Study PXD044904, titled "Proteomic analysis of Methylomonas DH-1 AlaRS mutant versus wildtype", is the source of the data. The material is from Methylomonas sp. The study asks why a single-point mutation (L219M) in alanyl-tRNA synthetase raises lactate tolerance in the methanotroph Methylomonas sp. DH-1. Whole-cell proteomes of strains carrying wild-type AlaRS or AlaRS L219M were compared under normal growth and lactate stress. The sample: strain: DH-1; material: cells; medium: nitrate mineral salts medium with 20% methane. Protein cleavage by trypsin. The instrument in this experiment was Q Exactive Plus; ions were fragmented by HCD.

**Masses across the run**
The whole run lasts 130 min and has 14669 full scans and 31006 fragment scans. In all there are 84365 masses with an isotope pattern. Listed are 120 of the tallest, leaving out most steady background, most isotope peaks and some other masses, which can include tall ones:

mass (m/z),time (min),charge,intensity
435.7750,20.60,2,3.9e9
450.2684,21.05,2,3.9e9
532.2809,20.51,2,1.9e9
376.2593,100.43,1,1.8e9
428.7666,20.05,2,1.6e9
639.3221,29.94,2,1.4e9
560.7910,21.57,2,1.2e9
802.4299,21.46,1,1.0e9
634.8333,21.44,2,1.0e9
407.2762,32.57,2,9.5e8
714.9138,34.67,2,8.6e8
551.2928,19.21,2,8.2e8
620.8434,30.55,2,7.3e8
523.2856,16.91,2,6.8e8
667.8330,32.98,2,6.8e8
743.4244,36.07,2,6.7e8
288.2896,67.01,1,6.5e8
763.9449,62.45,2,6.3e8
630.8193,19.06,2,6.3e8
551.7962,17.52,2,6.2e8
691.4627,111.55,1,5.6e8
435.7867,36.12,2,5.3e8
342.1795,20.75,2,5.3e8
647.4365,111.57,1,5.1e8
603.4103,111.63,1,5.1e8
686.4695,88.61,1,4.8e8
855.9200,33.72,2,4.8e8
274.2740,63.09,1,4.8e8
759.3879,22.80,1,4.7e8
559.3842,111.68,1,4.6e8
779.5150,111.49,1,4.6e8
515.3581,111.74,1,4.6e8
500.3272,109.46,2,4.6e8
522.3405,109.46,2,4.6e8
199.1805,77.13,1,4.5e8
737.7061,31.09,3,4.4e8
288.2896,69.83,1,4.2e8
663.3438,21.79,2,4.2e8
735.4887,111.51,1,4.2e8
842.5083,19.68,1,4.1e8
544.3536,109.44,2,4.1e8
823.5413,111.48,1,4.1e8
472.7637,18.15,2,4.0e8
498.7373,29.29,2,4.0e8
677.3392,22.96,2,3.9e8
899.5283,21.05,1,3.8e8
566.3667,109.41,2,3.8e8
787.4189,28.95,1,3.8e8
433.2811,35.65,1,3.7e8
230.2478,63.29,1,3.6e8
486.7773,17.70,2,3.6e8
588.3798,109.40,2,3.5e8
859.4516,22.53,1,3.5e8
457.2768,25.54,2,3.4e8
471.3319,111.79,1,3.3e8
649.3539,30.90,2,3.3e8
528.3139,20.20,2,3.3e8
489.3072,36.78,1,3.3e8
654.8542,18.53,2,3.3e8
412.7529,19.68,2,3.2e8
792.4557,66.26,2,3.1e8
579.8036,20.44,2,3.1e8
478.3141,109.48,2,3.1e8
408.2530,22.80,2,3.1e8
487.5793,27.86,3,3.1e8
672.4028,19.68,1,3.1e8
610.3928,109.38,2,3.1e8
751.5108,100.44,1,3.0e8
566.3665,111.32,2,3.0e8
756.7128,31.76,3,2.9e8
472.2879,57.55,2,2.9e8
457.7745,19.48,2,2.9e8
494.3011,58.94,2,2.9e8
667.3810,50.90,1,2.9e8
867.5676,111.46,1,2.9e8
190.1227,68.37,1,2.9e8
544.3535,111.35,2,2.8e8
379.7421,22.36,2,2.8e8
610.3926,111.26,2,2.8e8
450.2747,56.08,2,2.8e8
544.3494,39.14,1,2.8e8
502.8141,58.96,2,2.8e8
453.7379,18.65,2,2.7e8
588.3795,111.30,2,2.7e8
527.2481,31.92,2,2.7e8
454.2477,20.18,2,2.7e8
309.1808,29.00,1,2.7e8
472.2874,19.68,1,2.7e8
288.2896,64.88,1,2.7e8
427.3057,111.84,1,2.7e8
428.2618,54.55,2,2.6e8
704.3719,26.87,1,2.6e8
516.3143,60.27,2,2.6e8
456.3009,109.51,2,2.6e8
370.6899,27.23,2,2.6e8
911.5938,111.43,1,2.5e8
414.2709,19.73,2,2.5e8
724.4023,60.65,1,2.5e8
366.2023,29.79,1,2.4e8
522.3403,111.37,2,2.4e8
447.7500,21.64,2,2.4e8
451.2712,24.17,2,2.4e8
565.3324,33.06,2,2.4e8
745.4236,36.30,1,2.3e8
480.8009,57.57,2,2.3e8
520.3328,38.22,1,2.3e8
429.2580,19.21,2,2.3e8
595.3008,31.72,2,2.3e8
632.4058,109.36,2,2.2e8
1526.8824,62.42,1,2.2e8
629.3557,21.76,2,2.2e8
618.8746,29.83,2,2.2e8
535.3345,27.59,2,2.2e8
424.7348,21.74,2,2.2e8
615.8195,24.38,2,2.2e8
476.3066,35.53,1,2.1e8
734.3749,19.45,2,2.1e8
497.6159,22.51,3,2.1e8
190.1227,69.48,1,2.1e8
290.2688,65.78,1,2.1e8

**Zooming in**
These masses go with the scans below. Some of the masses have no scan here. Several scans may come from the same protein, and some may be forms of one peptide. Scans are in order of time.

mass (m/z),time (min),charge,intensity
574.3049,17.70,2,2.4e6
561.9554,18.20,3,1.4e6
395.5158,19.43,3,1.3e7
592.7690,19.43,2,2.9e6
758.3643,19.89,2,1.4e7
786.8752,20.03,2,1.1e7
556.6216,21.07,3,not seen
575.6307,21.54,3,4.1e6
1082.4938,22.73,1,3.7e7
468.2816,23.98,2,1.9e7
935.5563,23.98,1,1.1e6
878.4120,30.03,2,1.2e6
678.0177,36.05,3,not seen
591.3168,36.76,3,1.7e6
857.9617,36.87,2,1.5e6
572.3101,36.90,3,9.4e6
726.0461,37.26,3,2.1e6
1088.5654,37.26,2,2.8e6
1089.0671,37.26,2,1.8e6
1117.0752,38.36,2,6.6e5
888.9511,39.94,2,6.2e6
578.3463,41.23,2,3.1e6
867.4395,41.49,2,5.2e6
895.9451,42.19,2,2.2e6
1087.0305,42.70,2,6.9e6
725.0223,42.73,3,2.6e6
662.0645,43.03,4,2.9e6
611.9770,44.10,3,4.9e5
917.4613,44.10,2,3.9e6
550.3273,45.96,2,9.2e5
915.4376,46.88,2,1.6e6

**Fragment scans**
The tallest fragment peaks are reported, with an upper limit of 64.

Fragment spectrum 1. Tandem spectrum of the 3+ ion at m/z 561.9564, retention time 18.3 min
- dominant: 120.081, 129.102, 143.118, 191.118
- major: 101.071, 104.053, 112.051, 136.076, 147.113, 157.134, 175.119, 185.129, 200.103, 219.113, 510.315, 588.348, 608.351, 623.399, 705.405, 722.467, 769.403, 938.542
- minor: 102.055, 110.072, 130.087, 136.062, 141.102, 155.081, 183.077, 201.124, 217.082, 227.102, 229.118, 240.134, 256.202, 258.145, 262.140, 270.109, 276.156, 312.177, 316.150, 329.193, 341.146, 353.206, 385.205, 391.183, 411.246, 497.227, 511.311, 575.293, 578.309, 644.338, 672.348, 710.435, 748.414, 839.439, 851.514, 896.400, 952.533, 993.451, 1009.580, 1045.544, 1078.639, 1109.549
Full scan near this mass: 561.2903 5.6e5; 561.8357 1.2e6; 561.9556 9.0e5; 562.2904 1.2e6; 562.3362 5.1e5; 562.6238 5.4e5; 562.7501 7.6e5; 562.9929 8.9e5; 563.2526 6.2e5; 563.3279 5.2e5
Matched peaks: {"imm(F)": 120.081, "a2": 191.118, "y1": 175.119, "y6-CH4SO": 608.351, "b2": 219.113, "y7-CH4SO": 705.405, "y7": 769.403, "imm(M)": 104.053, "y6": 672.348, "y7++": 385.205, "y10-CH4SO": 1045.544, "y3": 329.193, "y7-CH4SO++": 353.206, "int(PEN)": 341.146, "imm(E)": 102.055, "y5": 575.293}
Peptide matches:
1. AFVEKPENPPVM[Oxidation]PGR - 0.90
Source protein: Glucose-1-phosphate adenylyltransferase (glgC, A0A177NLZ8, Methylomonas koyamae)

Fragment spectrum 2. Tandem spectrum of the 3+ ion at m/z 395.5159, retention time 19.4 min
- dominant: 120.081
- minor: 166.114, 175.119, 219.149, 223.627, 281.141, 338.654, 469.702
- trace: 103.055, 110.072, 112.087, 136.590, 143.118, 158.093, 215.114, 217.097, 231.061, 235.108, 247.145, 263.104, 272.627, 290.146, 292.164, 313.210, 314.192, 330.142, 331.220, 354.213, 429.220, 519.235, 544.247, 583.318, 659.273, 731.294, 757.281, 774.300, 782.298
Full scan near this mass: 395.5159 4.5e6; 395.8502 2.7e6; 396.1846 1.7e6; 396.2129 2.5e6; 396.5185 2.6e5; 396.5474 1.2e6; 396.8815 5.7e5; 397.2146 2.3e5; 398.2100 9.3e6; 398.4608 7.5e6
Matched peaks: {"imm(F)": 120.081, "a2": 219.149, "y2++": 166.114, "y3++": 223.627, "y7++": 469.702, "y5++": 338.654, "y1": 175.119, "y4++": 281.141, "imm(R-NH3)": 112.087, "y6-NH3": 774.300, "y2": 331.220, "int(FD-CO)": 235.108, "y5-NH3": 659.273, "y2-NH3": 314.192, "y3-NH3": 429.220, "y8++": 519.235, "int(FD)": 263.104, "y4-NH3": 544.247, "b2": 247.145, "int(DD)": 231.061, "y4-NH3++": 272.627, "y3-NH3++": 215.114, "y1-NH3": 158.093, "y5-NH3++": 330.142, "y2-H2O": 313.210}
Peptide matches:
1. FVFDDDDRR - 0.99
Source protein: Glucose-1-phosphate adenylyltransferase (glgC, A0A177NLZ8, Methylomonas koyamae)

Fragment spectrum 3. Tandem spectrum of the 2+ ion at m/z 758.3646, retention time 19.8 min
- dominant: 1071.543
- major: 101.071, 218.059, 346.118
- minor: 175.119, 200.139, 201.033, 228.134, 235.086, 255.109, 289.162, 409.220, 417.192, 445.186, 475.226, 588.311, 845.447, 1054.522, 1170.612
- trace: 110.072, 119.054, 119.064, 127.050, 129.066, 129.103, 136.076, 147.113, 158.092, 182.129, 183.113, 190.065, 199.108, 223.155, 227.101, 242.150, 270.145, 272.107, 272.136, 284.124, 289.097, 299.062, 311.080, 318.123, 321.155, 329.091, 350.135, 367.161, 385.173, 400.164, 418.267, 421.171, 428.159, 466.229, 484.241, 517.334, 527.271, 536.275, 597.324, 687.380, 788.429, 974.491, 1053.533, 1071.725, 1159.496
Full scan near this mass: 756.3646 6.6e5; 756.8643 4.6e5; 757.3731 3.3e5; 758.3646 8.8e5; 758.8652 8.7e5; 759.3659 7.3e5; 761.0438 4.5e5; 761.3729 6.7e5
Matched peaks: {"y10": 1071.543, "imm(Q)": 101.071, "b3": 346.118, "b2": 218.059, "y8": 845.447, "int(QV-CO)": 200.139, "y1": 175.119, "y2": 289.162, "b4": 445.186, "y4": 475.226, "y11": 1170.612, "y10-NH3": 1054.522, "a4": 417.192, "int(QV)": 228.134, "y5": 588.311, "y10-H2O": 1053.533, "y9": 974.491, "y10++": 536.275, "a2": 190.065, "y6": 687.380, "int(C[Carbamidomethyl]Q)": 289.097, "int(PE)": 227.101, "int(PEGTV)": 484.241, "int(PE-CO)": 199.108, "a3": 318.123, "y7": 788.429, "int(PEGTVI)": 597.324, "int(PEG)": 284.124, "y1-NH3": 158.092, "b3-NH3": 329.091, "y10-H2O++": 527.271, "int(PEGT)": 385.173, "y2-NH3": 272.136, "b4-NH3": 428.159}
Peptide matches:
1. GC[Carbamidomethyl]QVPEGTVIGENR - 0.99
Source protein: Glucose-1-phosphate adenylyltransferase (glgC, A0A177NLZ8, Methylomonas koyamae)

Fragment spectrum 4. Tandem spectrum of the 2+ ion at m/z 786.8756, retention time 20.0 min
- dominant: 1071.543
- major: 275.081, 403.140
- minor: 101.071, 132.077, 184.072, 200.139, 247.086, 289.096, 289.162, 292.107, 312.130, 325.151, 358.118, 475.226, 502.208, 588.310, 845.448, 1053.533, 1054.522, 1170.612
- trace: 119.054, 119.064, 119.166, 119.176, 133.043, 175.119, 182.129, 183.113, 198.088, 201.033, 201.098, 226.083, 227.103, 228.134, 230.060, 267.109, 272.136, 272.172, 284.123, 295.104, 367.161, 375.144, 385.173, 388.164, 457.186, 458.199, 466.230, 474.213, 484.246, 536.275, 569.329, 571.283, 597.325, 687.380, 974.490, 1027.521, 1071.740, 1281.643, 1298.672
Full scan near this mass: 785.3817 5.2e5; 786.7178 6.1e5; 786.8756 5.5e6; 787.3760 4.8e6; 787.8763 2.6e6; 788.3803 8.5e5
Against scan 3, the neutral mass is about 57.02 Da heavier. The peaks in common include that scan's y4, y5, y6, y8, y9, y10, y10++ and y11. Shifted by that mass: scan 3's b2 to 275.081, b3 to 403.140, b4 to 502.208.
Matched peaks: {"y10": 1071.543, "b3": 403.140, "b2": 275.081, "imm(Q)": 101.071, "y8": 845.448, "y11": 1170.612, "y2": 289.162, "b4": 502.208, "a2": 247.086, "y4": 475.226, "y10-NH3": 1054.522, "int(C[Carbamidomethyl]Q)": 289.096, "int(QV-CO)": 200.139, "y5": 588.310, "y10-H2O": 1053.533, "y12": 1298.672, "a4": 474.213, "y1": 175.119, "y9": 974.490, "y6": 687.380, "y12-NH3": 1281.643, "int(QV)": 228.134, "int(PEGTVI)": 597.325, "y2-NH3": 272.136, "int(PE)": 227.103, "imm(C(cam))": 133.043, "y10++": 536.275, "int(PEG)": 284.123, "a3": 375.144, "int(C[Carbamidomethyl]QV)": 388.164, "int(PEGT)": 385.173, "y4-NH3": 458.199, "y5-NH3": 571.283}
Peptide matches:
1. [Carbamidomethyl]-GC[Carbamidomethyl]QVPEGTVIGENR - 0.90
Source protein: Glucose-1-phosphate adenylyltransferase (glgC, A0A177NLZ8, Methylomonas koyamae)

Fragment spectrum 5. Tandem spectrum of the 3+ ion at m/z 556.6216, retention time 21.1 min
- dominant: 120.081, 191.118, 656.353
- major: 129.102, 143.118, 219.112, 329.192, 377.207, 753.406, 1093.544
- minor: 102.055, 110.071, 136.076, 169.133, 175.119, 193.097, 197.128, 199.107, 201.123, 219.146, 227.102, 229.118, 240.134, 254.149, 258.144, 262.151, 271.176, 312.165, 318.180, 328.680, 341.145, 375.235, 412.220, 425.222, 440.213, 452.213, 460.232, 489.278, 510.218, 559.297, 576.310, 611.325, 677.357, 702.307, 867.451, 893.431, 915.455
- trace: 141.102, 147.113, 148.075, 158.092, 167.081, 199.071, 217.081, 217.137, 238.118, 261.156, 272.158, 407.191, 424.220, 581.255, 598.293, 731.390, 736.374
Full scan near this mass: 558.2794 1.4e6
Against scan 1, this peptide measures about 16.00 Da lighter. Shared peaks include that scan's b2, y1 and y3. Moved by the same mass, divided by the ion's charge: that scan's y5 to 559.297, y6 to 656.353, y7 to 753.406, y7++ to 377.207.
Matched peaks: {"imm(F)": 120.081, "a2": 191.118, "y6": 656.353, "y7": 753.406, "b2": 219.112, "y7++": 377.207, "y3": 329.192, "y10": 1093.544, "y1": 175.119, "y4": 460.232, "int(EK-H2O)": 240.134, "y5": 559.297, "int(PEN)": 341.145, "y6++": 328.680, "y3-NH3": 312.165, "imm(E)": 102.055, "int(PE)": 227.102, "y8": 867.451, "int(PV)": 197.128, "int(PV-CO)": 169.133, "int(EK)": 258.144, "b8": 915.455, "int(VE-CO)": 201.123, "int(VE)": 229.118, "b3": 318.180, "y11++": 611.325, "int(PE-CO)": 199.107, "int(PPVM)": 425.222, "y1-NH3": 158.092, "y7-NH3": 736.374}
Peptide matches:
1. AFVEKPENPPVMPGR - 0.99
Source protein: Glucose-1-phosphate adenylyltransferase (glgC, A0A177NLZ8, Methylomonas koyamae)

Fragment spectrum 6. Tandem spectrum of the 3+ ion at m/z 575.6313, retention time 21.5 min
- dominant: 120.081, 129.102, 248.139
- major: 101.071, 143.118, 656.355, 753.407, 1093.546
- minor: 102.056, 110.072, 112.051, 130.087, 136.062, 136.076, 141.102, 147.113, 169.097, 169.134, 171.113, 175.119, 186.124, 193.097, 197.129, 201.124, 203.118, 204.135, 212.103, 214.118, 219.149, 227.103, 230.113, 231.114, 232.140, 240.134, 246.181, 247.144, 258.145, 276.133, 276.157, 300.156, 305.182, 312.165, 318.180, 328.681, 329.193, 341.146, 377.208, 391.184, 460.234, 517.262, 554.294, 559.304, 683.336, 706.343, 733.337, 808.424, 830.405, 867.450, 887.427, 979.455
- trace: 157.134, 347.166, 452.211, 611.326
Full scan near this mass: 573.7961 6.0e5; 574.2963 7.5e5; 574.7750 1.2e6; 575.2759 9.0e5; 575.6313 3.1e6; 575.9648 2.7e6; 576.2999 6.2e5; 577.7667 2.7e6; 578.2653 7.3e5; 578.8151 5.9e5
Against scan 5, this peptide measures about 57.03 Da heavier. Shared peaks include that scan's y5, y6, y6++, y7, y7++, y8, y10 and y11++. Shifted by that mass: that scan's b2 to 276.133.
Matched peaks: {"imm(F)": 120.081, "a2": 248.139, "a1": 101.071, "y6": 656.355, "y7": 753.407, "y10": 1093.546, "int(EK-H2O)": 240.134, "y7++": 377.208, "y3": 329.193, "b2": 276.133, "y1": 175.119, "int(FV-CO)": 219.149, "y4": 460.234, "int(PEN)": 341.146, "y5": 559.304, "int(EK)": 258.145, "y6++": 328.681, "y8": 867.450, "y2": 232.140, "int(PE)": 227.103, "y3-NH3": 312.165, "int(FV)": 247.144, "int(VM)": 231.114, "int(PV)": 197.129, "imm(E)": 102.056, "int(PV-CO)": 169.134, "int(NP)": 212.103, "y11++": 611.326}
Peptide matches:
1. [Carbamidomethyl]-AFVEKPENPPVMPGR - 0.75
Source protein: Glucose-1-phosphate adenylyltransferase (glgC, A0A177NLZ8, Methylomonas koyamae), if the peptide is right

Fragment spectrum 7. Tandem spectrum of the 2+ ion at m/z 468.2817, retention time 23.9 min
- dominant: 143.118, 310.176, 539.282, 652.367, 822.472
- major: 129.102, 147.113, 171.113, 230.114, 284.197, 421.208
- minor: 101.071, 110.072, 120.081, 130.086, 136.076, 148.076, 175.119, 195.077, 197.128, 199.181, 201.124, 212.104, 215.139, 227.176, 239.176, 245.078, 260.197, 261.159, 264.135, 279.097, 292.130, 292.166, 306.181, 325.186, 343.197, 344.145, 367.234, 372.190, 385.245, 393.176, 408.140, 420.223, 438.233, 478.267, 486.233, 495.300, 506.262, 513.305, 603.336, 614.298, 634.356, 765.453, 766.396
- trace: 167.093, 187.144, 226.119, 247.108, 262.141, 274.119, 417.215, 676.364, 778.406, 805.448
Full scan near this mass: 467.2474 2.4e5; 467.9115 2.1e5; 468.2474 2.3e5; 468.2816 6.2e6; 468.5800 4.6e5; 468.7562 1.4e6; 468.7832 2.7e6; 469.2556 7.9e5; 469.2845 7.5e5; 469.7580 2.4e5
Matched peaks: {"a2": 143.118, "y7": 822.472, "y4": 539.282, "y2": 310.176, "y5": 652.367, "b2": 171.113, "int(TQ)": 230.114, "y1-H2O": 129.102, "y1": 147.113, "y3-NH3": 421.208, "b3": 284.197, "imm(Q)": 101.071, "y3-H2O": 420.223, "int(LTQ-H2O)": 325.186, "y3": 438.233, "y1-NH3": 130.086, "imm(Y)": 136.076, "int(IL-CO)": 199.181, "int(LTQ)": 343.197, "y6": 765.453, "y5-H2O": 634.356, "int(LT-H2O)": 197.128, "int(TQY)": 393.176, "int(GILT)": 385.245, "int(LT)": 215.139, "y2-H2O": 292.166, "int(IL)": 227.176, "int(QY-CO)": 264.135, "int(QY)": 292.130, "int(TQ-H2O)": 212.104, "int(LTQY)": 506.262, "int(LT-CO)": 187.144, "y7-NH3": 805.448}
Peptide matches:
1. IGILTQYK - 0.99
Source protein: Glucose-1-phosphate adenylyltransferase (glgC, A0A177NLZ8, Methylomonas koyamae)

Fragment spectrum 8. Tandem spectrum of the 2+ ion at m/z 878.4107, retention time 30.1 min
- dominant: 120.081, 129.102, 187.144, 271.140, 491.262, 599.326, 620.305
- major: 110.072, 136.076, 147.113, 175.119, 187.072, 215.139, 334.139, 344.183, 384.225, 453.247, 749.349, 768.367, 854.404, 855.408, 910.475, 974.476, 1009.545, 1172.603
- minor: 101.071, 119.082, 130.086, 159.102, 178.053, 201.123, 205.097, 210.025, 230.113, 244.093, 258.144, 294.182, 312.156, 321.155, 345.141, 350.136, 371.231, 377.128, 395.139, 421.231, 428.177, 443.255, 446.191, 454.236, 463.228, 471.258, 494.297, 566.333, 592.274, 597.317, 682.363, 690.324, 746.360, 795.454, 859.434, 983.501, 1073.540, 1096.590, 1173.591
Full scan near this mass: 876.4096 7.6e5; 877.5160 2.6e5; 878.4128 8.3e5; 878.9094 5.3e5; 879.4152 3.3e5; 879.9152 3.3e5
Matched peaks: {"imm(F)": 120.081, "y5": 599.326, "y1": 175.119, "y8-CH4SO": 910.475, "imm(Y)": 136.076, "y10-CH4SO": 1172.603, "y9-CH4SO": 1009.545, "y8": 974.476, "b3": 334.139, "b2": 187.072, "y9": 1073.540, "imm(Q)": 101.071, "y6-CH4SO": 682.363, "y6": 746.360}
Peptide matches:
1. GEFGEYVDLM[Oxidation]PAQQR - 0.75
2. GEFGEYVDIM[Oxidation]PAQQR - 0.15
The I/L forms fit the peaks equally well.
Source protein: Glucose-1-phosphate adenylyltransferase (glgC, A0A177NLZ8, Methylomonas koyamae)

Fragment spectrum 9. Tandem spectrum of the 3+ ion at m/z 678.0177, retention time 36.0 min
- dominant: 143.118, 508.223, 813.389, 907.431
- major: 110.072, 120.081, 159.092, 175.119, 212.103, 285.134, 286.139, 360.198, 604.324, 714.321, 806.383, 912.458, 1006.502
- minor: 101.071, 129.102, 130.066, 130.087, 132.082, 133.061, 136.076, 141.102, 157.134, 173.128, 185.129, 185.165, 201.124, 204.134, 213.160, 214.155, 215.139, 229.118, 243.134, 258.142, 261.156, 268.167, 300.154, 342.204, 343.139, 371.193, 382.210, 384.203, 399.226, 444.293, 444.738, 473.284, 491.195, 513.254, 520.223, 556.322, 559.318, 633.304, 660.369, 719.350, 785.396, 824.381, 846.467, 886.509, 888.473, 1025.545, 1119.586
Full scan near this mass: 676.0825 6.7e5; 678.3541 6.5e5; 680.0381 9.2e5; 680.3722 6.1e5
Matched peaks: {"y8": 907.431, "b8": 813.389, "b9": 912.458, "y5": 604.324, "y7": 806.383, "imm(F)": 120.081, "y9": 1006.502, "y1": 175.119, "b7": 714.321, "imm(H)": 110.072, "y3": 360.198, "b2": 285.134, "b3": 384.203, "int(VL-CO)": 185.165, "y6": 719.350, "b10": 1025.545, "int(VL)": 213.160, "y4": 473.284, "int(VT)": 201.124, "a8": 785.396, "imm(Q)": 101.071, "y10": 1119.586, "int(VT-CO)": 173.128}
Peptide matches:
1. FHVSEGGVVLVTSDMLGQR picked at isotope +1 - 0.99
Source protein: Glucose-1-phosphate adenylyltransferase (glgC, A0A177NLZ8, Methylomonas koyamae)

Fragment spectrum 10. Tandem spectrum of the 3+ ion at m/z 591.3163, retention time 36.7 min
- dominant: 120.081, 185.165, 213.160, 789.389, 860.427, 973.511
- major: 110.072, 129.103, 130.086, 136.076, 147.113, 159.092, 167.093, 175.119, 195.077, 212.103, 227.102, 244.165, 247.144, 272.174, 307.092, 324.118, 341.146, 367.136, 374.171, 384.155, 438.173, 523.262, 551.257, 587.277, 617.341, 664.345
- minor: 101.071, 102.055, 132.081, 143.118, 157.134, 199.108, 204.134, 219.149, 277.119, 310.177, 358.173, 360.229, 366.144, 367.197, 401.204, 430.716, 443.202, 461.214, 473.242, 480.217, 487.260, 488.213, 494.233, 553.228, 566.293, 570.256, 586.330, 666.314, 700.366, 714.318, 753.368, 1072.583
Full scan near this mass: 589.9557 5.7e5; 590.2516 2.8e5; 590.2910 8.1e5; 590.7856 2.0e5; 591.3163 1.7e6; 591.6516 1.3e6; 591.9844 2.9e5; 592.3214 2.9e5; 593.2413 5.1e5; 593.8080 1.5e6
Matched peaks: {"y7": 860.427, "imm(F)": 120.081, "int(VL-CO)": 185.165, "y8": 973.511, "int(VL)": 213.160, "y6": 789.389, "b2-NH3": 195.077, "y4": 617.341, "y1-H2O": 129.103, "imm(H)": 110.072, "b2": 212.103, "imm(Y)": 136.076, "int(PEF)": 374.171, "y1": 147.113, "int(PE)": 227.102, "int(FV)": 247.144, "b3-NH3": 324.118, "int(AGDH[Carbamidomethyl])": 438.173, "y1-NH3": 130.086, "int(GDH[Carbamidomethyl])": 367.136, "b3": 341.146, "b5": 587.277, "int(FV-CO)": 219.149, "y7++": 430.716, "b6": 700.366, "y9": 1072.583, "int(FVL)": 360.229, "int(GDH[Carbamidomethyl]I)": 480.217, "int(PE-CO)": 199.108, "y8++": 487.260, "int(EF)": 277.119, "b4": 488.213, "int(PEFV)": 473.242, "b5-NH3": 570.256, "imm(E)": 102.055, "y2": 310.177, "y5-NH3++": 358.173}
Peptide matches:
1. NPEFVLVLAGDH[Carbamidomethyl]IYK - 0.70
Source protein: Glucose-1-phosphate adenylyltransferase (glgC, A0A177NLZ8, Methylomonas koyamae), if the peptide is right

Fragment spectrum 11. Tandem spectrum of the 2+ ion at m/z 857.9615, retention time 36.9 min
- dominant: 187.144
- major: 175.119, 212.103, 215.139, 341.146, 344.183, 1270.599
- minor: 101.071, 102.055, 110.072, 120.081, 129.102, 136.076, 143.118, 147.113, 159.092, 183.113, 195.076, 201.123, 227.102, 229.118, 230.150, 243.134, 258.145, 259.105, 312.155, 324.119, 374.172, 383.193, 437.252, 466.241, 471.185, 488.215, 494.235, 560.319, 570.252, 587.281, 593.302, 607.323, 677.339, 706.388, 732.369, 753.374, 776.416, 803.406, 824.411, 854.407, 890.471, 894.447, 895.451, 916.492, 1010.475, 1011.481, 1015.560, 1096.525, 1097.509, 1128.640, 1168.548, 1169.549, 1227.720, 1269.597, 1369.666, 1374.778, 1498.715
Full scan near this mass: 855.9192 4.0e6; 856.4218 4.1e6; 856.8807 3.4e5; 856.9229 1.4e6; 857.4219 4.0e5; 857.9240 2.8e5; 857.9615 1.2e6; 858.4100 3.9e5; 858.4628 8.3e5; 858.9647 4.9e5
Matched peaks: {"b2": 212.103, "b3": 341.146, "y10": 1128.640, "imm(H)": 110.072, "y8": 916.492, "imm(Y)": 136.076, "y1-H2O": 129.102, "y7": 803.406, "b3-NH3": 324.119, "y9": 1015.560, "b4": 488.215, "b4-NH3": 471.185, "b2-NH3": 195.076, "int(PEF)": 374.172, "imm(F)": 120.081, "y4": 560.319, "b5": 587.281, "y11": 1227.720, "y1": 147.113, "y6": 732.369, "imm(E)": 102.055, "b5-NH3": 570.252, "y12": 1374.778}
Peptide matches:
1. NPEFVLVLAGDHIYK - 0.99
Source protein: Glucose-1-phosphate adenylyltransferase (glgC, A0A177NLZ8, Methylomonas koyamae)

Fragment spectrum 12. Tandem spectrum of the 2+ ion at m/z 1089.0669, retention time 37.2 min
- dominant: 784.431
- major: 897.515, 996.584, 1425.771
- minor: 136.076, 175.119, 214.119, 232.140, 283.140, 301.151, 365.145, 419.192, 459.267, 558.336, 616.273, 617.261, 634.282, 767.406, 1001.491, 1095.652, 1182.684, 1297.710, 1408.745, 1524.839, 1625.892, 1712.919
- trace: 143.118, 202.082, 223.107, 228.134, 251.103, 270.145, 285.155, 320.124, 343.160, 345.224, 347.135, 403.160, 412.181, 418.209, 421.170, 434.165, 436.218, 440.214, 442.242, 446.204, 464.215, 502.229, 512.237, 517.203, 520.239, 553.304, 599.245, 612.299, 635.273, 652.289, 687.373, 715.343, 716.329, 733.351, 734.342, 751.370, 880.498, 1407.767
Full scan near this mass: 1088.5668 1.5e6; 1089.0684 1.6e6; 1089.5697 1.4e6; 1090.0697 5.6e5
Matched peaks: {"y7": 784.431, "y8": 897.515, "y9": 996.584, "y13": 1425.771, "y11": 1182.684, "y12": 1297.710, "y5": 558.336, "b3": 301.151, "b2": 214.119, "y4": 459.267, "b3-H2O": 283.140, "y14": 1524.839, "y10": 1095.652, "y13-NH3": 1408.745, "y2": 232.140, "b6-H2O": 634.282, "y16": 1712.919, "imm(Y)": 136.076, "y15": 1625.892, "y1": 175.119, "int(NSY)": 365.145, "y7-NH3": 767.406, "int(NIG)": 285.155, "b4-H2O": 446.204, "int(NS)": 202.082, "y3": 345.224, "int(SY)": 251.103, "b7-H2O": 733.351, "y13-H2O": 1407.767, "int(VQ)": 228.134, "int(PEVN)": 440.214, "b6-NH3": 635.273, "int(SY-CO)": 223.107, "b4": 464.215, "b6": 652.289, "int(NSY-H2O)": 347.135, "y4-NH3": 442.242, "y6": 687.373, "b7-NH3": 734.342, "int(VQD)": 343.160, "a4": 436.218}
Peptide matches:
1. VNSYSTVQDSVVLPEVNIGR picked at isotope +1 - 0.99
Source protein: Glucose-1-phosphate adenylyltransferase (glgC, A0A177NLZ8, Methylomonas koyamae)

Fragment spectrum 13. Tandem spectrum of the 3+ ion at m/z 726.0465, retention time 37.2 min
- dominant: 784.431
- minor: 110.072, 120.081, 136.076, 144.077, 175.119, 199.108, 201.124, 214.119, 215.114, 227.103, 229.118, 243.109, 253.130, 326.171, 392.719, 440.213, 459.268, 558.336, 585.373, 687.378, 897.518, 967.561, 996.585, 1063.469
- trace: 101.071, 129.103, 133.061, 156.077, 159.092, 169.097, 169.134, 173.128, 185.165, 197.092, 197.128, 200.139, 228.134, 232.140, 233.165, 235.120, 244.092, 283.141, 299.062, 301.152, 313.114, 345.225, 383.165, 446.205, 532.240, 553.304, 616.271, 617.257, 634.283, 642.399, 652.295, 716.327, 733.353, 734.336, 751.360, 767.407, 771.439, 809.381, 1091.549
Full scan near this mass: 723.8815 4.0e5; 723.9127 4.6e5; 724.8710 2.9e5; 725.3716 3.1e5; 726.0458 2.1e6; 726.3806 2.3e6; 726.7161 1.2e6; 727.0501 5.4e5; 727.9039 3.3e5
Matched peaks: {"y7": 784.431, "y7++": 392.719, "y9": 996.585, "y8": 897.518, "y5": 558.336, "b2": 214.119, "imm(Y)": 136.076, "y6": 687.378, "y1": 175.119, "y2-NH3": 215.114, "int(PE)": 227.103, "int(PEVN)": 440.213, "int(TV)": 201.124, "y4": 459.268, "int(EV)": 229.118, "b10-H2O": 1063.469, "int(PEV)": 326.171, "int(PE-CO)": 199.108, "b6-H2O": 634.283, "imm(Q)": 101.071, "int(QD)": 244.092, "int(VQ)": 228.134, "b7-H2O": 733.353, "b3": 301.152, "y7-NH3": 767.407, "y2": 232.140, "b7": 751.360, "y3": 345.225, "b3-H2O": 283.141, "int(TV-CO)": 173.128, "b2-NH3": 197.092, "b7-NH3": 734.336, "int(VQ-CO)": 200.139, "b6": 652.295, "b4-H2O": 446.205}
Peptide matches:
1. VNSYSTVQDSVVLPEVNIGR - 0.99
Source protein: Glucose-1-phosphate adenylyltransferase (glgC, A0A177NLZ8, Methylomonas koyamae)

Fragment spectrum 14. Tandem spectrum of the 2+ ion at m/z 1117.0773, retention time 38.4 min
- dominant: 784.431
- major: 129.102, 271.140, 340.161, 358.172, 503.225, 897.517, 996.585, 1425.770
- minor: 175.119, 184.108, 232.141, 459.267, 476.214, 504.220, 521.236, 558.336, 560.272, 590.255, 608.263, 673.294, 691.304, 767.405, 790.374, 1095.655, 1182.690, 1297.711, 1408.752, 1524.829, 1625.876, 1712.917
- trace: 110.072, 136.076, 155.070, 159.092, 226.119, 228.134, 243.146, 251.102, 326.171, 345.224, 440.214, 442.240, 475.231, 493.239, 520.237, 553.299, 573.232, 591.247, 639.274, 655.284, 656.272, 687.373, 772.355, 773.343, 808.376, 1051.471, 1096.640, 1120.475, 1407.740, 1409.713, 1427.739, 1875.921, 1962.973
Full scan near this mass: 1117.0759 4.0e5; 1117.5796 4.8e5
Against scan 13, the neutral mass is about 57.02 Da heavier. Shared peaks include that scan's y2, y3, y4, y5, y6, y7, y8 and y9. Shifted by that mass: that scan's b2 to 271.140, b3 to 358.172, b7 to 808.376.
Matched peaks: {"y7": 784.431, "y8": 897.517, "a1": 129.102, "y9": 996.585, "b4-H2O": 503.225, "b3": 358.172, "b2": 271.140, "y13": 1425.770, "b3-H2O": 340.161, "y11": 1182.690, "b7-H2O": 790.374, "y12": 1297.711, "b6-H2O": 691.304, "b4": 521.236, "y5": 558.336, "y4": 459.267, "y16": 1712.917, "y13-NH3": 1408.752, "y14": 1524.829, "y2": 232.141, "y15": 1625.876, "b5-H2O": 590.255, "y10": 1095.655, "y7-NH3": 767.405, "b5": 608.263, "y1": 175.119, "a4": 493.239, "imm(Y)": 136.076, "y3": 345.224, "int(VQ)": 228.134, "y6": 687.373, "b9": 1051.471, "b7": 808.376, "y4-NH3": 442.240, "int(PEVNI)": 553.299, "int(PEVN)": 440.214, "a2": 243.146, "int(PEV)": 326.171, "b5-NH3": 591.247, "int(SY)": 251.102}
Peptide matches:
1. [Carbamidomethyl]-VNSYSTVQDSVVLPEVNIGR - 0.70
Source protein: Glucose-1-phosphate adenylyltransferase (glgC, A0A177NLZ8, Methylomonas koyamae), if the peptide is right

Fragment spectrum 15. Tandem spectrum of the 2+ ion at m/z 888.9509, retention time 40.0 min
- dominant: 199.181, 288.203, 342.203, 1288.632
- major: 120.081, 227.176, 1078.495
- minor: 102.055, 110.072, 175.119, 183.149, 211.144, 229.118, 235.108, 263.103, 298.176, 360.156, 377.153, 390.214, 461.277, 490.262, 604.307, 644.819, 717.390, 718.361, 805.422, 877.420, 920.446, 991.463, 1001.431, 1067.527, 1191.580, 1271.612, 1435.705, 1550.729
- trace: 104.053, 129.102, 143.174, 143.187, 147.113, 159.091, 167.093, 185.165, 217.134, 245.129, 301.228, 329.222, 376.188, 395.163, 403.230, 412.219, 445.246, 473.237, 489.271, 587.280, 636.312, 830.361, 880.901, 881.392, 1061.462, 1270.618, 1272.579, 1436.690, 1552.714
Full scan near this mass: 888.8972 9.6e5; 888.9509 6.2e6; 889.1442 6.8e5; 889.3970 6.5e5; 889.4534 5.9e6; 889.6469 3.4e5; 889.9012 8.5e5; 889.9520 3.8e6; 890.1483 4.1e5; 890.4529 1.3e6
Matched peaks: {"y11": 1288.632, "b3": 342.203, "y2": 288.203, "a2": 199.181, "y9": 1078.495, "b2": 227.176, "imm(F)": 120.081, "int(PL-CO)": 183.149, "y8": 991.463, "y13": 1550.729, "y10": 1191.580, "y11++": 644.819, "y1": 175.119, "int(PL)": 211.144, "y5": 604.307, "y7": 877.420, "int(DF-CO)": 235.108, "y12": 1435.705, "y6": 717.390, "a4": 461.277, "int(DF)": 263.103, "int(ID)": 229.118, "y11-NH3": 1271.612, "y4": 490.262, "y12++": 718.361, "int(DFP)": 360.156, "int(PLS)": 298.176, "int(IDF)": 376.188, "y11-NH3++": 636.312, "b11-NH3": 1270.618, "int(FP)": 245.129, "y4-NH3": 473.237, "b4": 489.271, "int(FP-CO)": 217.134, "int(PLSN)": 412.219, "y3": 403.230, "int(FPLS)": 445.246, "y9-NH3": 1061.462, "y5-NH3": 587.280}
Peptide matches:
1. IIDFPLSNC[Carbamidomethyl]INSDIR - 0.99
Source protein: Glucose-1-phosphate adenylyltransferase (glgC, A0A177NLZ8, Methylomonas koyamae)

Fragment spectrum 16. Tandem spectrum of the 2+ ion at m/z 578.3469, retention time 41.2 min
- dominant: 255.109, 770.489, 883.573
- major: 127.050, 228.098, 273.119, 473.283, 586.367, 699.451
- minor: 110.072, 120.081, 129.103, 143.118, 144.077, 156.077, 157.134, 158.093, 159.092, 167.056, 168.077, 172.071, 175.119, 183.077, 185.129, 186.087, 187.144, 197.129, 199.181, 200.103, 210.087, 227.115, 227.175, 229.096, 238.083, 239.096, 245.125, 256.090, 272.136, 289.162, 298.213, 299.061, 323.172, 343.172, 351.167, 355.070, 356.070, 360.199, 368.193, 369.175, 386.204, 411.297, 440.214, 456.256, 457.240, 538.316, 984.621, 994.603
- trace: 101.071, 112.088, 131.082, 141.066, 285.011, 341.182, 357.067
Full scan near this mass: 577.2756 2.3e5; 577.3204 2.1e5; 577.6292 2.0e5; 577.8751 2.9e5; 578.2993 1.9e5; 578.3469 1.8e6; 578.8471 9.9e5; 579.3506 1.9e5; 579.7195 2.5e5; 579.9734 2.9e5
Matched peaks: {"y8": 770.489, "y9": 883.573, "b2-H2O": 255.109, "y7": 699.451, "y6": 586.367, "b2": 273.119, "y5": 473.283, "y4": 360.199, "a2": 245.125, "a1": 144.077, "int(IAL)": 298.213, "b3-H2O": 368.193, "y1": 175.119, "b4": 457.240, "int(LI-CO)": 199.181, "y3": 289.162, "int(IA)": 185.129, "b3": 386.204, "y1-NH3": 158.093, "y4-NH3": 343.172, "b4-NH3": 440.214, "int(LI)": 227.175, "int(IALI)": 411.297, "b2-NH3": 256.090, "y3-NH3": 272.136, "b3-NH3": 369.175, "int(AGG)": 186.087, "y5-NH3": 456.256, "int(IA-CO)": 157.134, "b1": 172.071, "y10": 984.621, "imm(R-NH3)": 112.088}
Peptide matches:
1. [Carbamidomethyl]-NTIALILAGGR - 0.85
Source protein: Glucose-1-phosphate adenylyltransferase (glgC, A0A177NLZ8, Methylomonas koyamae)

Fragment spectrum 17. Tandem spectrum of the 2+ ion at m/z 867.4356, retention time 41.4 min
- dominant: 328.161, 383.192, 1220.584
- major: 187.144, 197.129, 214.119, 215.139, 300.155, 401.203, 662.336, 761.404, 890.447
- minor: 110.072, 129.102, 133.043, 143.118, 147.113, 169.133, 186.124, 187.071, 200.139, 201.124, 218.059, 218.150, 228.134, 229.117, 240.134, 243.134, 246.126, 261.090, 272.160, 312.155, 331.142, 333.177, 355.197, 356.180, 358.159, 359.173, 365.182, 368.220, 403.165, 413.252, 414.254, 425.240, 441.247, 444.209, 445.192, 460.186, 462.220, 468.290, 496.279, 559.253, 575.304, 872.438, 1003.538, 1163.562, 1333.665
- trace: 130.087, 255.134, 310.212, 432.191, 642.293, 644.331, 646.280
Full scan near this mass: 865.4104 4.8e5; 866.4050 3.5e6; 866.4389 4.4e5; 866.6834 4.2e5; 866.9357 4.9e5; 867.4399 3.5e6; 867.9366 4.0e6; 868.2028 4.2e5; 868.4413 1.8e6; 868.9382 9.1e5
Matched peaks: {"b4-H2O": 383.192, "y11": 1220.584, "y6": 662.336, "b4": 401.203, "b3": 300.155, "int(LT-H2O)": 197.129, "int(LT)": 215.139, "int(LT-CO)": 187.144, "y8": 890.447, "y7": 761.404, "y2": 218.150, "y3": 333.177, "y4": 462.220, "y5": 575.304, "b2": 187.071, "int(GC[Carbamidomethyl]IE)": 460.186, "y2-H2O": 200.139, "y9": 1003.538, "y12": 1333.665, "b5-H2O": 496.279, "int(IGC[Carbamidomethyl])": 331.142, "y10": 1163.562, "y2-NH3": 201.124, "int(GC[Carbamidomethyl])": 218.059, "y1": 147.113, "y1-H2O": 129.102, "int(C[Carbamidomethyl]IE)": 403.165, "a3": 272.160, "int(IE)": 243.134, "y4-H2O": 444.209, "int(LED)": 358.159, "imm(C(cam))": 133.043, "y4-NH3": 445.192, "int(DL)": 229.117, "y8-H2O": 872.438, "y6-H2O": 644.331, "y1-NH3": 130.087, "int(TIGC[Carbamidomethyl])": 432.191}
Peptide matches:
1. ADLTIGC[Carbamidomethyl]IEVSLEDAK - 0.99
Source protein: Glucose-1-phosphate adenylyltransferase (glgC, A0A177NLZ8, Methylomonas koyamae)

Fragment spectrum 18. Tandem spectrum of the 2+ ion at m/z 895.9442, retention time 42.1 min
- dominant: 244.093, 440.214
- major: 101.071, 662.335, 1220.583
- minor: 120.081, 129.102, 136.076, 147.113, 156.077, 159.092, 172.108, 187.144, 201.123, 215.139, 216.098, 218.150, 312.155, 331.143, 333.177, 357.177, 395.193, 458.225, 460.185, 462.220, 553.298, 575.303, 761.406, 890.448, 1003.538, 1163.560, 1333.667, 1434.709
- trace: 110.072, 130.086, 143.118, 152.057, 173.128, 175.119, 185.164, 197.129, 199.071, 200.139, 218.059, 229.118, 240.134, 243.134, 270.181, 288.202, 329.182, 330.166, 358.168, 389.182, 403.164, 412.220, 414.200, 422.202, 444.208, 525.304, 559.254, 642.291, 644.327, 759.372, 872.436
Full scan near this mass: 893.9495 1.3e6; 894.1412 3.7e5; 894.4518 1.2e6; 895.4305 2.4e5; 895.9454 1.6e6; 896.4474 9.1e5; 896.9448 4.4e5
Against scan 17, the neutral mass is about 57.02 Da heavier. The peaks in common include scan 17's y5, y6, y7, y8, y9, y10, y11 and y12. Shifted by that mass: scan 17's b2 to 244.093, b3 to 357.177, b4 to 458.225.
Matched peaks: {"b2": 244.093, "b4-H2O": 440.214, "y11": 1220.583, "a1": 101.071, "y6": 662.335, "b3": 357.177, "b4": 458.225, "a2": 216.098, "y7": 761.406, "y8": 890.448, "y3": 333.177, "y12": 1333.667, "y5": 575.303, "int(LT)": 215.139, "y2": 218.150, "y4": 462.220, "b5-H2O": 553.298, "y13": 1434.709, "y9": 1003.538, "int(DLT-H2O)": 312.155, "int(GC[Carbamidomethyl]IE)": 460.185, "y10": 1163.560, "y1-H2O": 129.102, "int(IGC[Carbamidomethyl])": 331.143, "y2-NH3": 201.123, "int(LT-CO)": 187.144, "y1": 147.113, "int(DLT)": 330.166, "int(GC[Carbamidomethyl])": 218.059, "a3": 329.182, "int(IE)": 243.134, "int(C[Carbamidomethyl]IE)": 403.164, "y4-H2O": 444.208, "int(DL)": 229.118, "y1-NH3": 130.086, "int(LT-H2O)": 197.129, "y8-H2O": 872.436, "y6-H2O": 644.327, "y2-H2O": 200.139}
Peptide matches:
1. [Carbamidomethyl]-ADLTIGC[Carbamidomethyl]IEVSLEDAK - 0.70
Source protein: Glucose-1-phosphate adenylyltransferase (glgC, A0A177NLZ8, Methylomonas koyamae), if the peptide is right

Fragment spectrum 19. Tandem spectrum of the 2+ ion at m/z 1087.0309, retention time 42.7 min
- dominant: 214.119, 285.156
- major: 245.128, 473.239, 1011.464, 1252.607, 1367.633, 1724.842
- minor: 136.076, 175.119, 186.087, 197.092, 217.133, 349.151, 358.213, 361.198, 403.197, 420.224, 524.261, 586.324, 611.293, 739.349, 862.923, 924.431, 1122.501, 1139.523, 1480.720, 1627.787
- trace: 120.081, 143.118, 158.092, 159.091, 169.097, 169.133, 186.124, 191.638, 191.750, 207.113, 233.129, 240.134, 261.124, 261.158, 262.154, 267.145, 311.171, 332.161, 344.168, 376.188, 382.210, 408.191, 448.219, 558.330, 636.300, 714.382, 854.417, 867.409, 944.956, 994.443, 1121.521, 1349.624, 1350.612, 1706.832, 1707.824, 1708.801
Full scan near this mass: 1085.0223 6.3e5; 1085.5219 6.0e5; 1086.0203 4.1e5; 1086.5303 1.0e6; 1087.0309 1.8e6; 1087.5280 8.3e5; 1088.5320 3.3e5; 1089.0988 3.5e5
Matched peaks: {"b3": 285.156, "b2": 214.119, "y14": 1724.842, "y8": 1011.464, "y10": 1252.607, "y11": 1367.633, "int(PF)": 245.128, "int(PFLD)": 473.239, "y9": 1139.523, "int(PF-CO)": 217.133, "y7": 924.431, "imm(Y)": 136.076, "y12": 1480.720, "a4": 420.224, "int(PFL)": 358.213, "y4": 611.293, "y1": 175.119, "y2": 361.198, "y5": 739.349, "y13": 1627.787, "int(NAY)": 349.151, "int(PFLDL)": 586.324, "int(NA)": 186.087, "b2-NH3": 197.092, "y9-NH3": 1122.501, "y3": 524.261, "y14++": 862.923, "imm(F)": 120.081, "int(PFLDLQ)": 714.382, "y14-NH3": 1707.824, "y11-NH3": 1350.612, "y6": 867.409, "b3-H2O": 267.145, "int(AYP)": 332.161, "int(FLD)": 376.188, "int(YP)": 261.124, "b4": 448.219, "int(FL)": 261.158, "y1-NH3": 158.092, "y9-H2O": 1121.521, "int(YP-CO)": 233.129, "int(YPF)": 408.191, "y14-H2O": 1706.832, "a2": 186.124, "y14-NH3++": 854.417, "imm(W)": 159.091, "y2-NH3": 344.168, "y8-NH3": 994.443, "y11-H2O": 1349.624}
Peptide matches:
1. VNAYPFLDLQSGQQSYWR picked at isotope +1 - 0.99
Source protein: Glucose-1-phosphate adenylyltransferase (glgC, A0A177NLZ8, Methylomonas koyamae)

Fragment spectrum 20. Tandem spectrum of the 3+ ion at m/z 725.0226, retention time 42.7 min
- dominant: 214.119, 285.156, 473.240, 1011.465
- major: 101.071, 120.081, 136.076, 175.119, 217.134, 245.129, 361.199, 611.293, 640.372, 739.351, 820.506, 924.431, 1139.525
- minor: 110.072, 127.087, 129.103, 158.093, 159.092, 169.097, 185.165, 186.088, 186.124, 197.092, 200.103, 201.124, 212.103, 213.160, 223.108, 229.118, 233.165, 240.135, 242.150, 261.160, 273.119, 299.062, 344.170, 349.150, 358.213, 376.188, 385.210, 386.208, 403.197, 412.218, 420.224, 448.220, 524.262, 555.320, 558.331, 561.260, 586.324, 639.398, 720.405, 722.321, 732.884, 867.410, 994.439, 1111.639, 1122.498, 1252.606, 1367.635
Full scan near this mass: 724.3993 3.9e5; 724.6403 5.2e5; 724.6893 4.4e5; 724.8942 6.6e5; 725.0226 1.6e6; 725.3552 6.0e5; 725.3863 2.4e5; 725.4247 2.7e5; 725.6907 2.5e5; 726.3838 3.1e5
Matched peaks: {"b2": 214.119, "b3": 285.156, "int(PFLD)": 473.240, "y8": 1011.465, "int(PF)": 245.129, "int(PF-CO)": 217.134, "y7": 924.431, "y4": 611.293, "y1": 175.119, "imm(Y)": 136.076, "imm(F)": 120.081, "y5": 739.351, "y9": 1139.525, "imm(Q)": 101.071, "y2": 361.199, "int(LD-CO)": 201.124, "int(PFL)": 358.213, "a4": 420.224, "y3": 524.262, "y9-NH3": 1122.498, "imm(W)": 159.092, "int(NA)": 186.088, "int(FL-CO)": 233.165, "y6": 867.410, "int(LD)": 229.118, "y11": 1367.635, "b2-NH3": 197.092, "int(FL)": 261.160, "int(FLD)": 376.188, "y8-NH3": 994.439, "int(NAY)": 349.150, "int(LQ)": 242.150, "y10": 1252.606, "y1-NH3": 158.093, "b4": 448.220, "int(PFLDL)": 586.324, "int(QSG)": 273.119, "y9-H2O++": 561.260, "y2-NH3": 344.170, "y5-NH3": 722.321, "a2": 186.124}
Peptide matches:
1. VNAYPFLDLQSGQQSYWR picked at isotope +1 - 0.99
Source protein: Glucose-1-phosphate adenylyltransferase (glgC, A0A177NLZ8, Methylomonas koyamae)

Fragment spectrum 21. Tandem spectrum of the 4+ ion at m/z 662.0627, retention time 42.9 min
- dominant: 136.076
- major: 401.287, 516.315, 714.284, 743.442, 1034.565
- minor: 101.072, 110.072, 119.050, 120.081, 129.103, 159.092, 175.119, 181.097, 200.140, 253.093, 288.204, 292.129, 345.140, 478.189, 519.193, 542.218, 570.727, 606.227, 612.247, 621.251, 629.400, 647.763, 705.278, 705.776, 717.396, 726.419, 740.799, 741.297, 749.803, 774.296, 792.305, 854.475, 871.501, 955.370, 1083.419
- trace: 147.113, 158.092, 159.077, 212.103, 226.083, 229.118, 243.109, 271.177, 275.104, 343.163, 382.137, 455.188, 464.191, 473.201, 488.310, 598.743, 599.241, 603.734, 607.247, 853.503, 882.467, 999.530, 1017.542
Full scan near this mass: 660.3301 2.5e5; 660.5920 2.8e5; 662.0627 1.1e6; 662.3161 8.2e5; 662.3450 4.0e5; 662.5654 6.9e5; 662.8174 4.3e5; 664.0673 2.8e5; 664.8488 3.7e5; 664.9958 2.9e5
Matched peaks: {"imm(Y)": 136.076, "b12++": 714.284, "y6": 743.442, "y4": 516.315, "y3": 401.287, "y8": 1034.565, "y7": 871.501, "y1": 175.119, "b10-H2O++": 612.247, "b13++": 749.803, "y7-NH3": 854.475, "y5": 629.400, "b8++": 542.218, "int(YQ)": 292.129, "imm(H)": 110.072, "imm(Q)": 101.072, "b12-NH3++": 705.776, "b7": 955.370, "b9++": 570.727, "b6": 792.305, "imm(W)": 159.092, "b10++": 621.251, "b12-H2O++": 705.278, "b5": 606.227, "b8": 1083.419, "y2": 288.204, "y6-NH3": 726.419, "b2": 253.093, "b11-H2O++": 647.763, "b4": 519.193, "int(GTAD)": 345.140, "b13-NH3++": 741.297, "b6-H2O": 774.296, "b13-H2O++": 740.799, "b7++": 478.189, "y2-NH3": 271.177, "y8-NH3": 1017.542, "int(NID)": 343.163, "int(ID)": 229.118, "int(GT)": 159.077, "b3": 382.137, "int(QN)": 243.109, "y1-NH3": 158.092}
Peptide matches:
1. HDEHSWYQGTADAIYQNIDILR - 0.99
Source protein: Glucose-1-phosphate adenylyltransferase (glgC, A0A177NLZ8, Methylomonas koyamae)

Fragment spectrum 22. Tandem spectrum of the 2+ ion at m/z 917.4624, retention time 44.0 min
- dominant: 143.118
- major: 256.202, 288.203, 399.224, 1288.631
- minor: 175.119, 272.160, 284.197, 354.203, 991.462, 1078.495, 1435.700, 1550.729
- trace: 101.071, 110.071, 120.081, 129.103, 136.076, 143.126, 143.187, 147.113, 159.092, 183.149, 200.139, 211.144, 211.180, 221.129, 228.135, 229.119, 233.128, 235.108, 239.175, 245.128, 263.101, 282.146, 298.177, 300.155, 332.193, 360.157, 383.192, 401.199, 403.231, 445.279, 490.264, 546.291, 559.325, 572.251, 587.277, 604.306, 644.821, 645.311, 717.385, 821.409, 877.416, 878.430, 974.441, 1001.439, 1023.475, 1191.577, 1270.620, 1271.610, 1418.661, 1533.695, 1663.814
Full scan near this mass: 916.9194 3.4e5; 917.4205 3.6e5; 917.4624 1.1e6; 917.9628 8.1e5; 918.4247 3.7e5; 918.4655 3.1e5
Relative to scan 15, the neutral mass is about 57.02 Da heavier. Shared peaks include that scan's y7, y8, y9, y10, y11, y11++, y12 and y13. Shifted by that mass: that scan's b2 to 284.197, b3 to 399.224, b4 to 546.291.
Matched peaks: {"a1": 143.118, "b3": 399.224, "y11": 1288.631, "a2": 256.202, "y2": 288.203, "y13": 1550.729, "b2": 284.197, "y12": 1435.700, "y9": 1078.495, "y1": 175.119, "y8": 991.462, "imm(F)": 120.081, "y10": 1191.577, "int(PL-CO)": 183.149, "y5": 604.306, "y7": 877.416, "y11-NH3": 1271.610, "y11++": 644.821, "y13-NH3": 1533.695, "y11-H2O": 1270.620, "int(PL)": 211.144, "y6": 717.385, "y14": 1663.814, "int(IN-CO)": 200.139, "y4": 490.264, "int(IN)": 228.135, "int(DF)": 263.101, "int(PLS)": 298.177, "b4": 546.291, "int(FP)": 245.128, "int(DFP)": 360.157, "y3": 403.231, "y5-NH3": 587.277, "int(ID)": 229.119, "int(DF-CO)": 235.108, "y12-NH3": 1418.661, "int(PLSNC[Carbamidomethyl])": 572.251, "y8-NH3": 974.441}
Peptide matches:
1. [Carbamidomethyl]-IIDFPLSNC[Carbamidomethyl]INSDIR - 0.85
Source protein: Glucose-1-phosphate adenylyltransferase (glgC, A0A177NLZ8, Methylomonas koyamae)

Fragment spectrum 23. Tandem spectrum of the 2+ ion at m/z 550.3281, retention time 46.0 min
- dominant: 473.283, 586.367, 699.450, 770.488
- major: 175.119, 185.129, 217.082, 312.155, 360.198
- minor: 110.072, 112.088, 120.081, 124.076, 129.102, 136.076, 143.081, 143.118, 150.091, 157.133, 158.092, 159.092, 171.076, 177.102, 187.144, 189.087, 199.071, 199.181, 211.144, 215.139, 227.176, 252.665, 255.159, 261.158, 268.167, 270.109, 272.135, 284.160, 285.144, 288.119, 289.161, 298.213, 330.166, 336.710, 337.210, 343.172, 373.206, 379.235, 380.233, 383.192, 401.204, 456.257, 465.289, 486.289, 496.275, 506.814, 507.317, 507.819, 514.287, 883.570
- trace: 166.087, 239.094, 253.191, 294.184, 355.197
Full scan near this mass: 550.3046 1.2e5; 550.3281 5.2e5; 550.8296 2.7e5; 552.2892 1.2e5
Against scan 16, the neutral mass is about 56.04 Da lighter. Recurring here: scan 16's y1, y3, y4, y5, y6, y7, y8 and y9. Shifted by that mass: that scan's b2 to 217.082, b3 to 330.166, b4 to 401.204.
Matched peaks: {"y8": 770.488, "y7": 699.450, "y6": 586.367, "y5": 473.283, "y4": 360.198, "b3-H2O": 312.155, "y1": 175.119, "b2": 217.082, "int(IA)": 185.129, "int(IAL)": 298.213, "y3": 289.161, "b4-H2O": 383.192, "b4": 401.204, "y9": 883.570, "b3": 330.166, "a2": 189.087, "int(IA-CO)": 157.133, "int(LI)": 227.176, "y1-NH3": 158.092, "y4-NH3": 343.172, "b5": 514.287, "y3-NH3": 272.135, "b2-H2O": 199.071, "a4": 373.206, "int(LI-CO)": 199.181, "b5-H2O": 496.275, "y5-NH3": 456.257, "int(TI-CO)": 187.144, "int(TI)": 215.139, "a5": 486.289, "imm(R-NH3)": 112.088}
Peptide matches:
1. N[Deamidated]TIALILAGGR - 0.99
Source protein: Glucose-1-phosphate adenylyltransferase (glgC, A0A177NLZ8, Methylomonas koyamae)

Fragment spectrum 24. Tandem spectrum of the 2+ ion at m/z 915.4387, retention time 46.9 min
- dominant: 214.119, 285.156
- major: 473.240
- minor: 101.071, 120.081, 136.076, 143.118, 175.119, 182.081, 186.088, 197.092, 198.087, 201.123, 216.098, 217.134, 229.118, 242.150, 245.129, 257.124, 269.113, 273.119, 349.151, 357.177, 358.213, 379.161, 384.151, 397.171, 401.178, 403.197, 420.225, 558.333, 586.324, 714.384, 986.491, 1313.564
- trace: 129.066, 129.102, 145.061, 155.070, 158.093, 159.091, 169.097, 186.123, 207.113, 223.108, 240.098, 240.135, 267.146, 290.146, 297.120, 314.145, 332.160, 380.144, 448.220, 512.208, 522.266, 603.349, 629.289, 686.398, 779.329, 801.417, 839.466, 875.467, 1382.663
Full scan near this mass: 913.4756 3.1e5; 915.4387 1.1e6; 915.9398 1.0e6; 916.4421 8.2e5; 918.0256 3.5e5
Matched peaks: {"b3": 285.156, "b2": 214.119, "int(PFLD)": 473.240, "y1": 182.081, "int(PF)": 245.129, "imm(Y)": 136.076, "imm(Q)": 101.071, "int(NA)": 186.088, "int(PFL)": 358.213, "y3-H2O": 379.161, "y2": 269.113, "int(PFLDLQ)": 714.384, "a4": 420.225, "int(QSGQ)": 401.178, "int(PF-CO)": 217.134, "int(QSG)": 273.119, "imm(F)": 120.081, "int(NAY)": 349.151, "int(QS)": 216.098, "int(PFLDL)": 586.324, "int(LQ)": 242.150, "int(DLQ)": 357.177, "int(QS-H2O)": 198.087, "int(LD-CO)": 201.123, "y3": 397.171, "int(QQ)": 257.124, "int(LD)": 229.118, "b2-NH3": 197.092, "b4": 448.220, "int(AYP)": 332.160, "a2": 186.123, "b3-H2O": 267.146, "y3-NH3": 380.144, "int(GQQ)": 314.145, "y12": 1382.663, "int(NA-CO)": 158.093, "int(SG)": 145.061, "y7-H2O": 779.329}
Peptide matches:
1. VNAYPFLDLQSGQQSY - 0.90
Source protein: Glucose-1-phosphate adenylyltransferase (glgC, A0A177NLZ8, Methylomonas koyamae)

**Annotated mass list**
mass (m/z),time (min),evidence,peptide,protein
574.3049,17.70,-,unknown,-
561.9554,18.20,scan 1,AFVEKPENPPVM[Oxidation]PGR,glgC
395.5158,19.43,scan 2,FVFDDDDRR,glgC
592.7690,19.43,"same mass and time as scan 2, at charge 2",FVFDDDDRR,glgC
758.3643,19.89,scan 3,GC[Carbamidomethyl]QVPEGTVIGENR,glgC
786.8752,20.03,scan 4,[Carbamidomethyl]-GC[Carbamidomethyl]QVPEGTVIGENR,glgC
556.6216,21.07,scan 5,AFVEKPENPPVMPGR,glgC
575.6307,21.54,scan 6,[Carbamidomethyl]-AFVEKPENPPVMPGR (uncertain),"glgC, if the peptide is right"
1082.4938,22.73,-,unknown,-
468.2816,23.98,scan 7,IGILTQYK,glgC
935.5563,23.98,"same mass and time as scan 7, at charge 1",IGILTQYK,glgC
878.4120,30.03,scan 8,GEFGEYVDLM[Oxidation]PAQQR (I or L uncertain),glgC
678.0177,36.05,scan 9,FHVSEGGVVLVTSDMLGQR picked at isotope +1,glgC
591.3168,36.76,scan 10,NPEFVLVLAGDH[Carbamidomethyl]IYK (uncertain),"glgC, if the peptide is right"
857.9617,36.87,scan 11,NPEFVLVLAGDHIYK,glgC
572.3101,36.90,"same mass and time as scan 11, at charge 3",NPEFVLVLAGDHIYK,glgC
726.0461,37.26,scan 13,VNSYSTVQDSVVLPEVNIGR,glgC
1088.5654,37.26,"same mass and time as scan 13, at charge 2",VNSYSTVQDSVVLPEVNIGR,glgC
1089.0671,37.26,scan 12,VNSYSTVQDSVVLPEVNIGR picked at isotope +1,glgC
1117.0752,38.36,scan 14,[Carbamidomethyl]-VNSYSTVQDSVVLPEVNIGR (uncertain),"glgC, if the peptide is right"
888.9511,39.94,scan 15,IIDFPLSNC[Carbamidomethyl]INSDIR,glgC
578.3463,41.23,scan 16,[Carbamidomethyl]-NTIALILAGGR,glgC
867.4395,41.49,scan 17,ADLTIGC[Carbamidomethyl]IEVSLEDAK,glgC
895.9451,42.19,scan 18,[Carbamidomethyl]-ADLTIGC[Carbamidomethyl]IEVSLEDAK (uncertain),"glgC, if the peptide is right"
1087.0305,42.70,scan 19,VNAYPFLDLQSGQQSYWR picked at isotope +1,glgC
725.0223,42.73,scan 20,VNAYPFLDLQSGQQSYWR picked at isotope +1,glgC
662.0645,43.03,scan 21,HDEHSWYQGTADAIYQNIDILR,glgC
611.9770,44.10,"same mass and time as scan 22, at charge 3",[Carbamidomethyl]-IIDFPLSNC[Carbamidomethyl]INSDIR,glgC
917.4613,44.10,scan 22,[Carbamidomethyl]-IIDFPLSNC[Carbamidomethyl]INSDIR,glgC
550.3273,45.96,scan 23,N[Deamidated]TIALILAGGR,glgC
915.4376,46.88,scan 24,VNAYPFLDLQSGQQSY,glgC

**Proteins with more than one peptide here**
- Scans 1, 2, 3, 4, 5, 7, 8, 9, 11, 12, 13, 15, 16, 17, 19, 20, 21, 22, 23 and 24: 14 peptides of Glucose-1-phosphate adenylyltransferase (glgC, A0A177NLZ8, Methylomonas koyamae). These scans cover residues 19-29, 53-67, 69-76, 93-129, 132-146, 161-176, 191-205, 254-271, 314-322, 352-371, 383-396 and 403-421 of its 426 residues. Scans 6, 10, 14 and 18 may belong here too.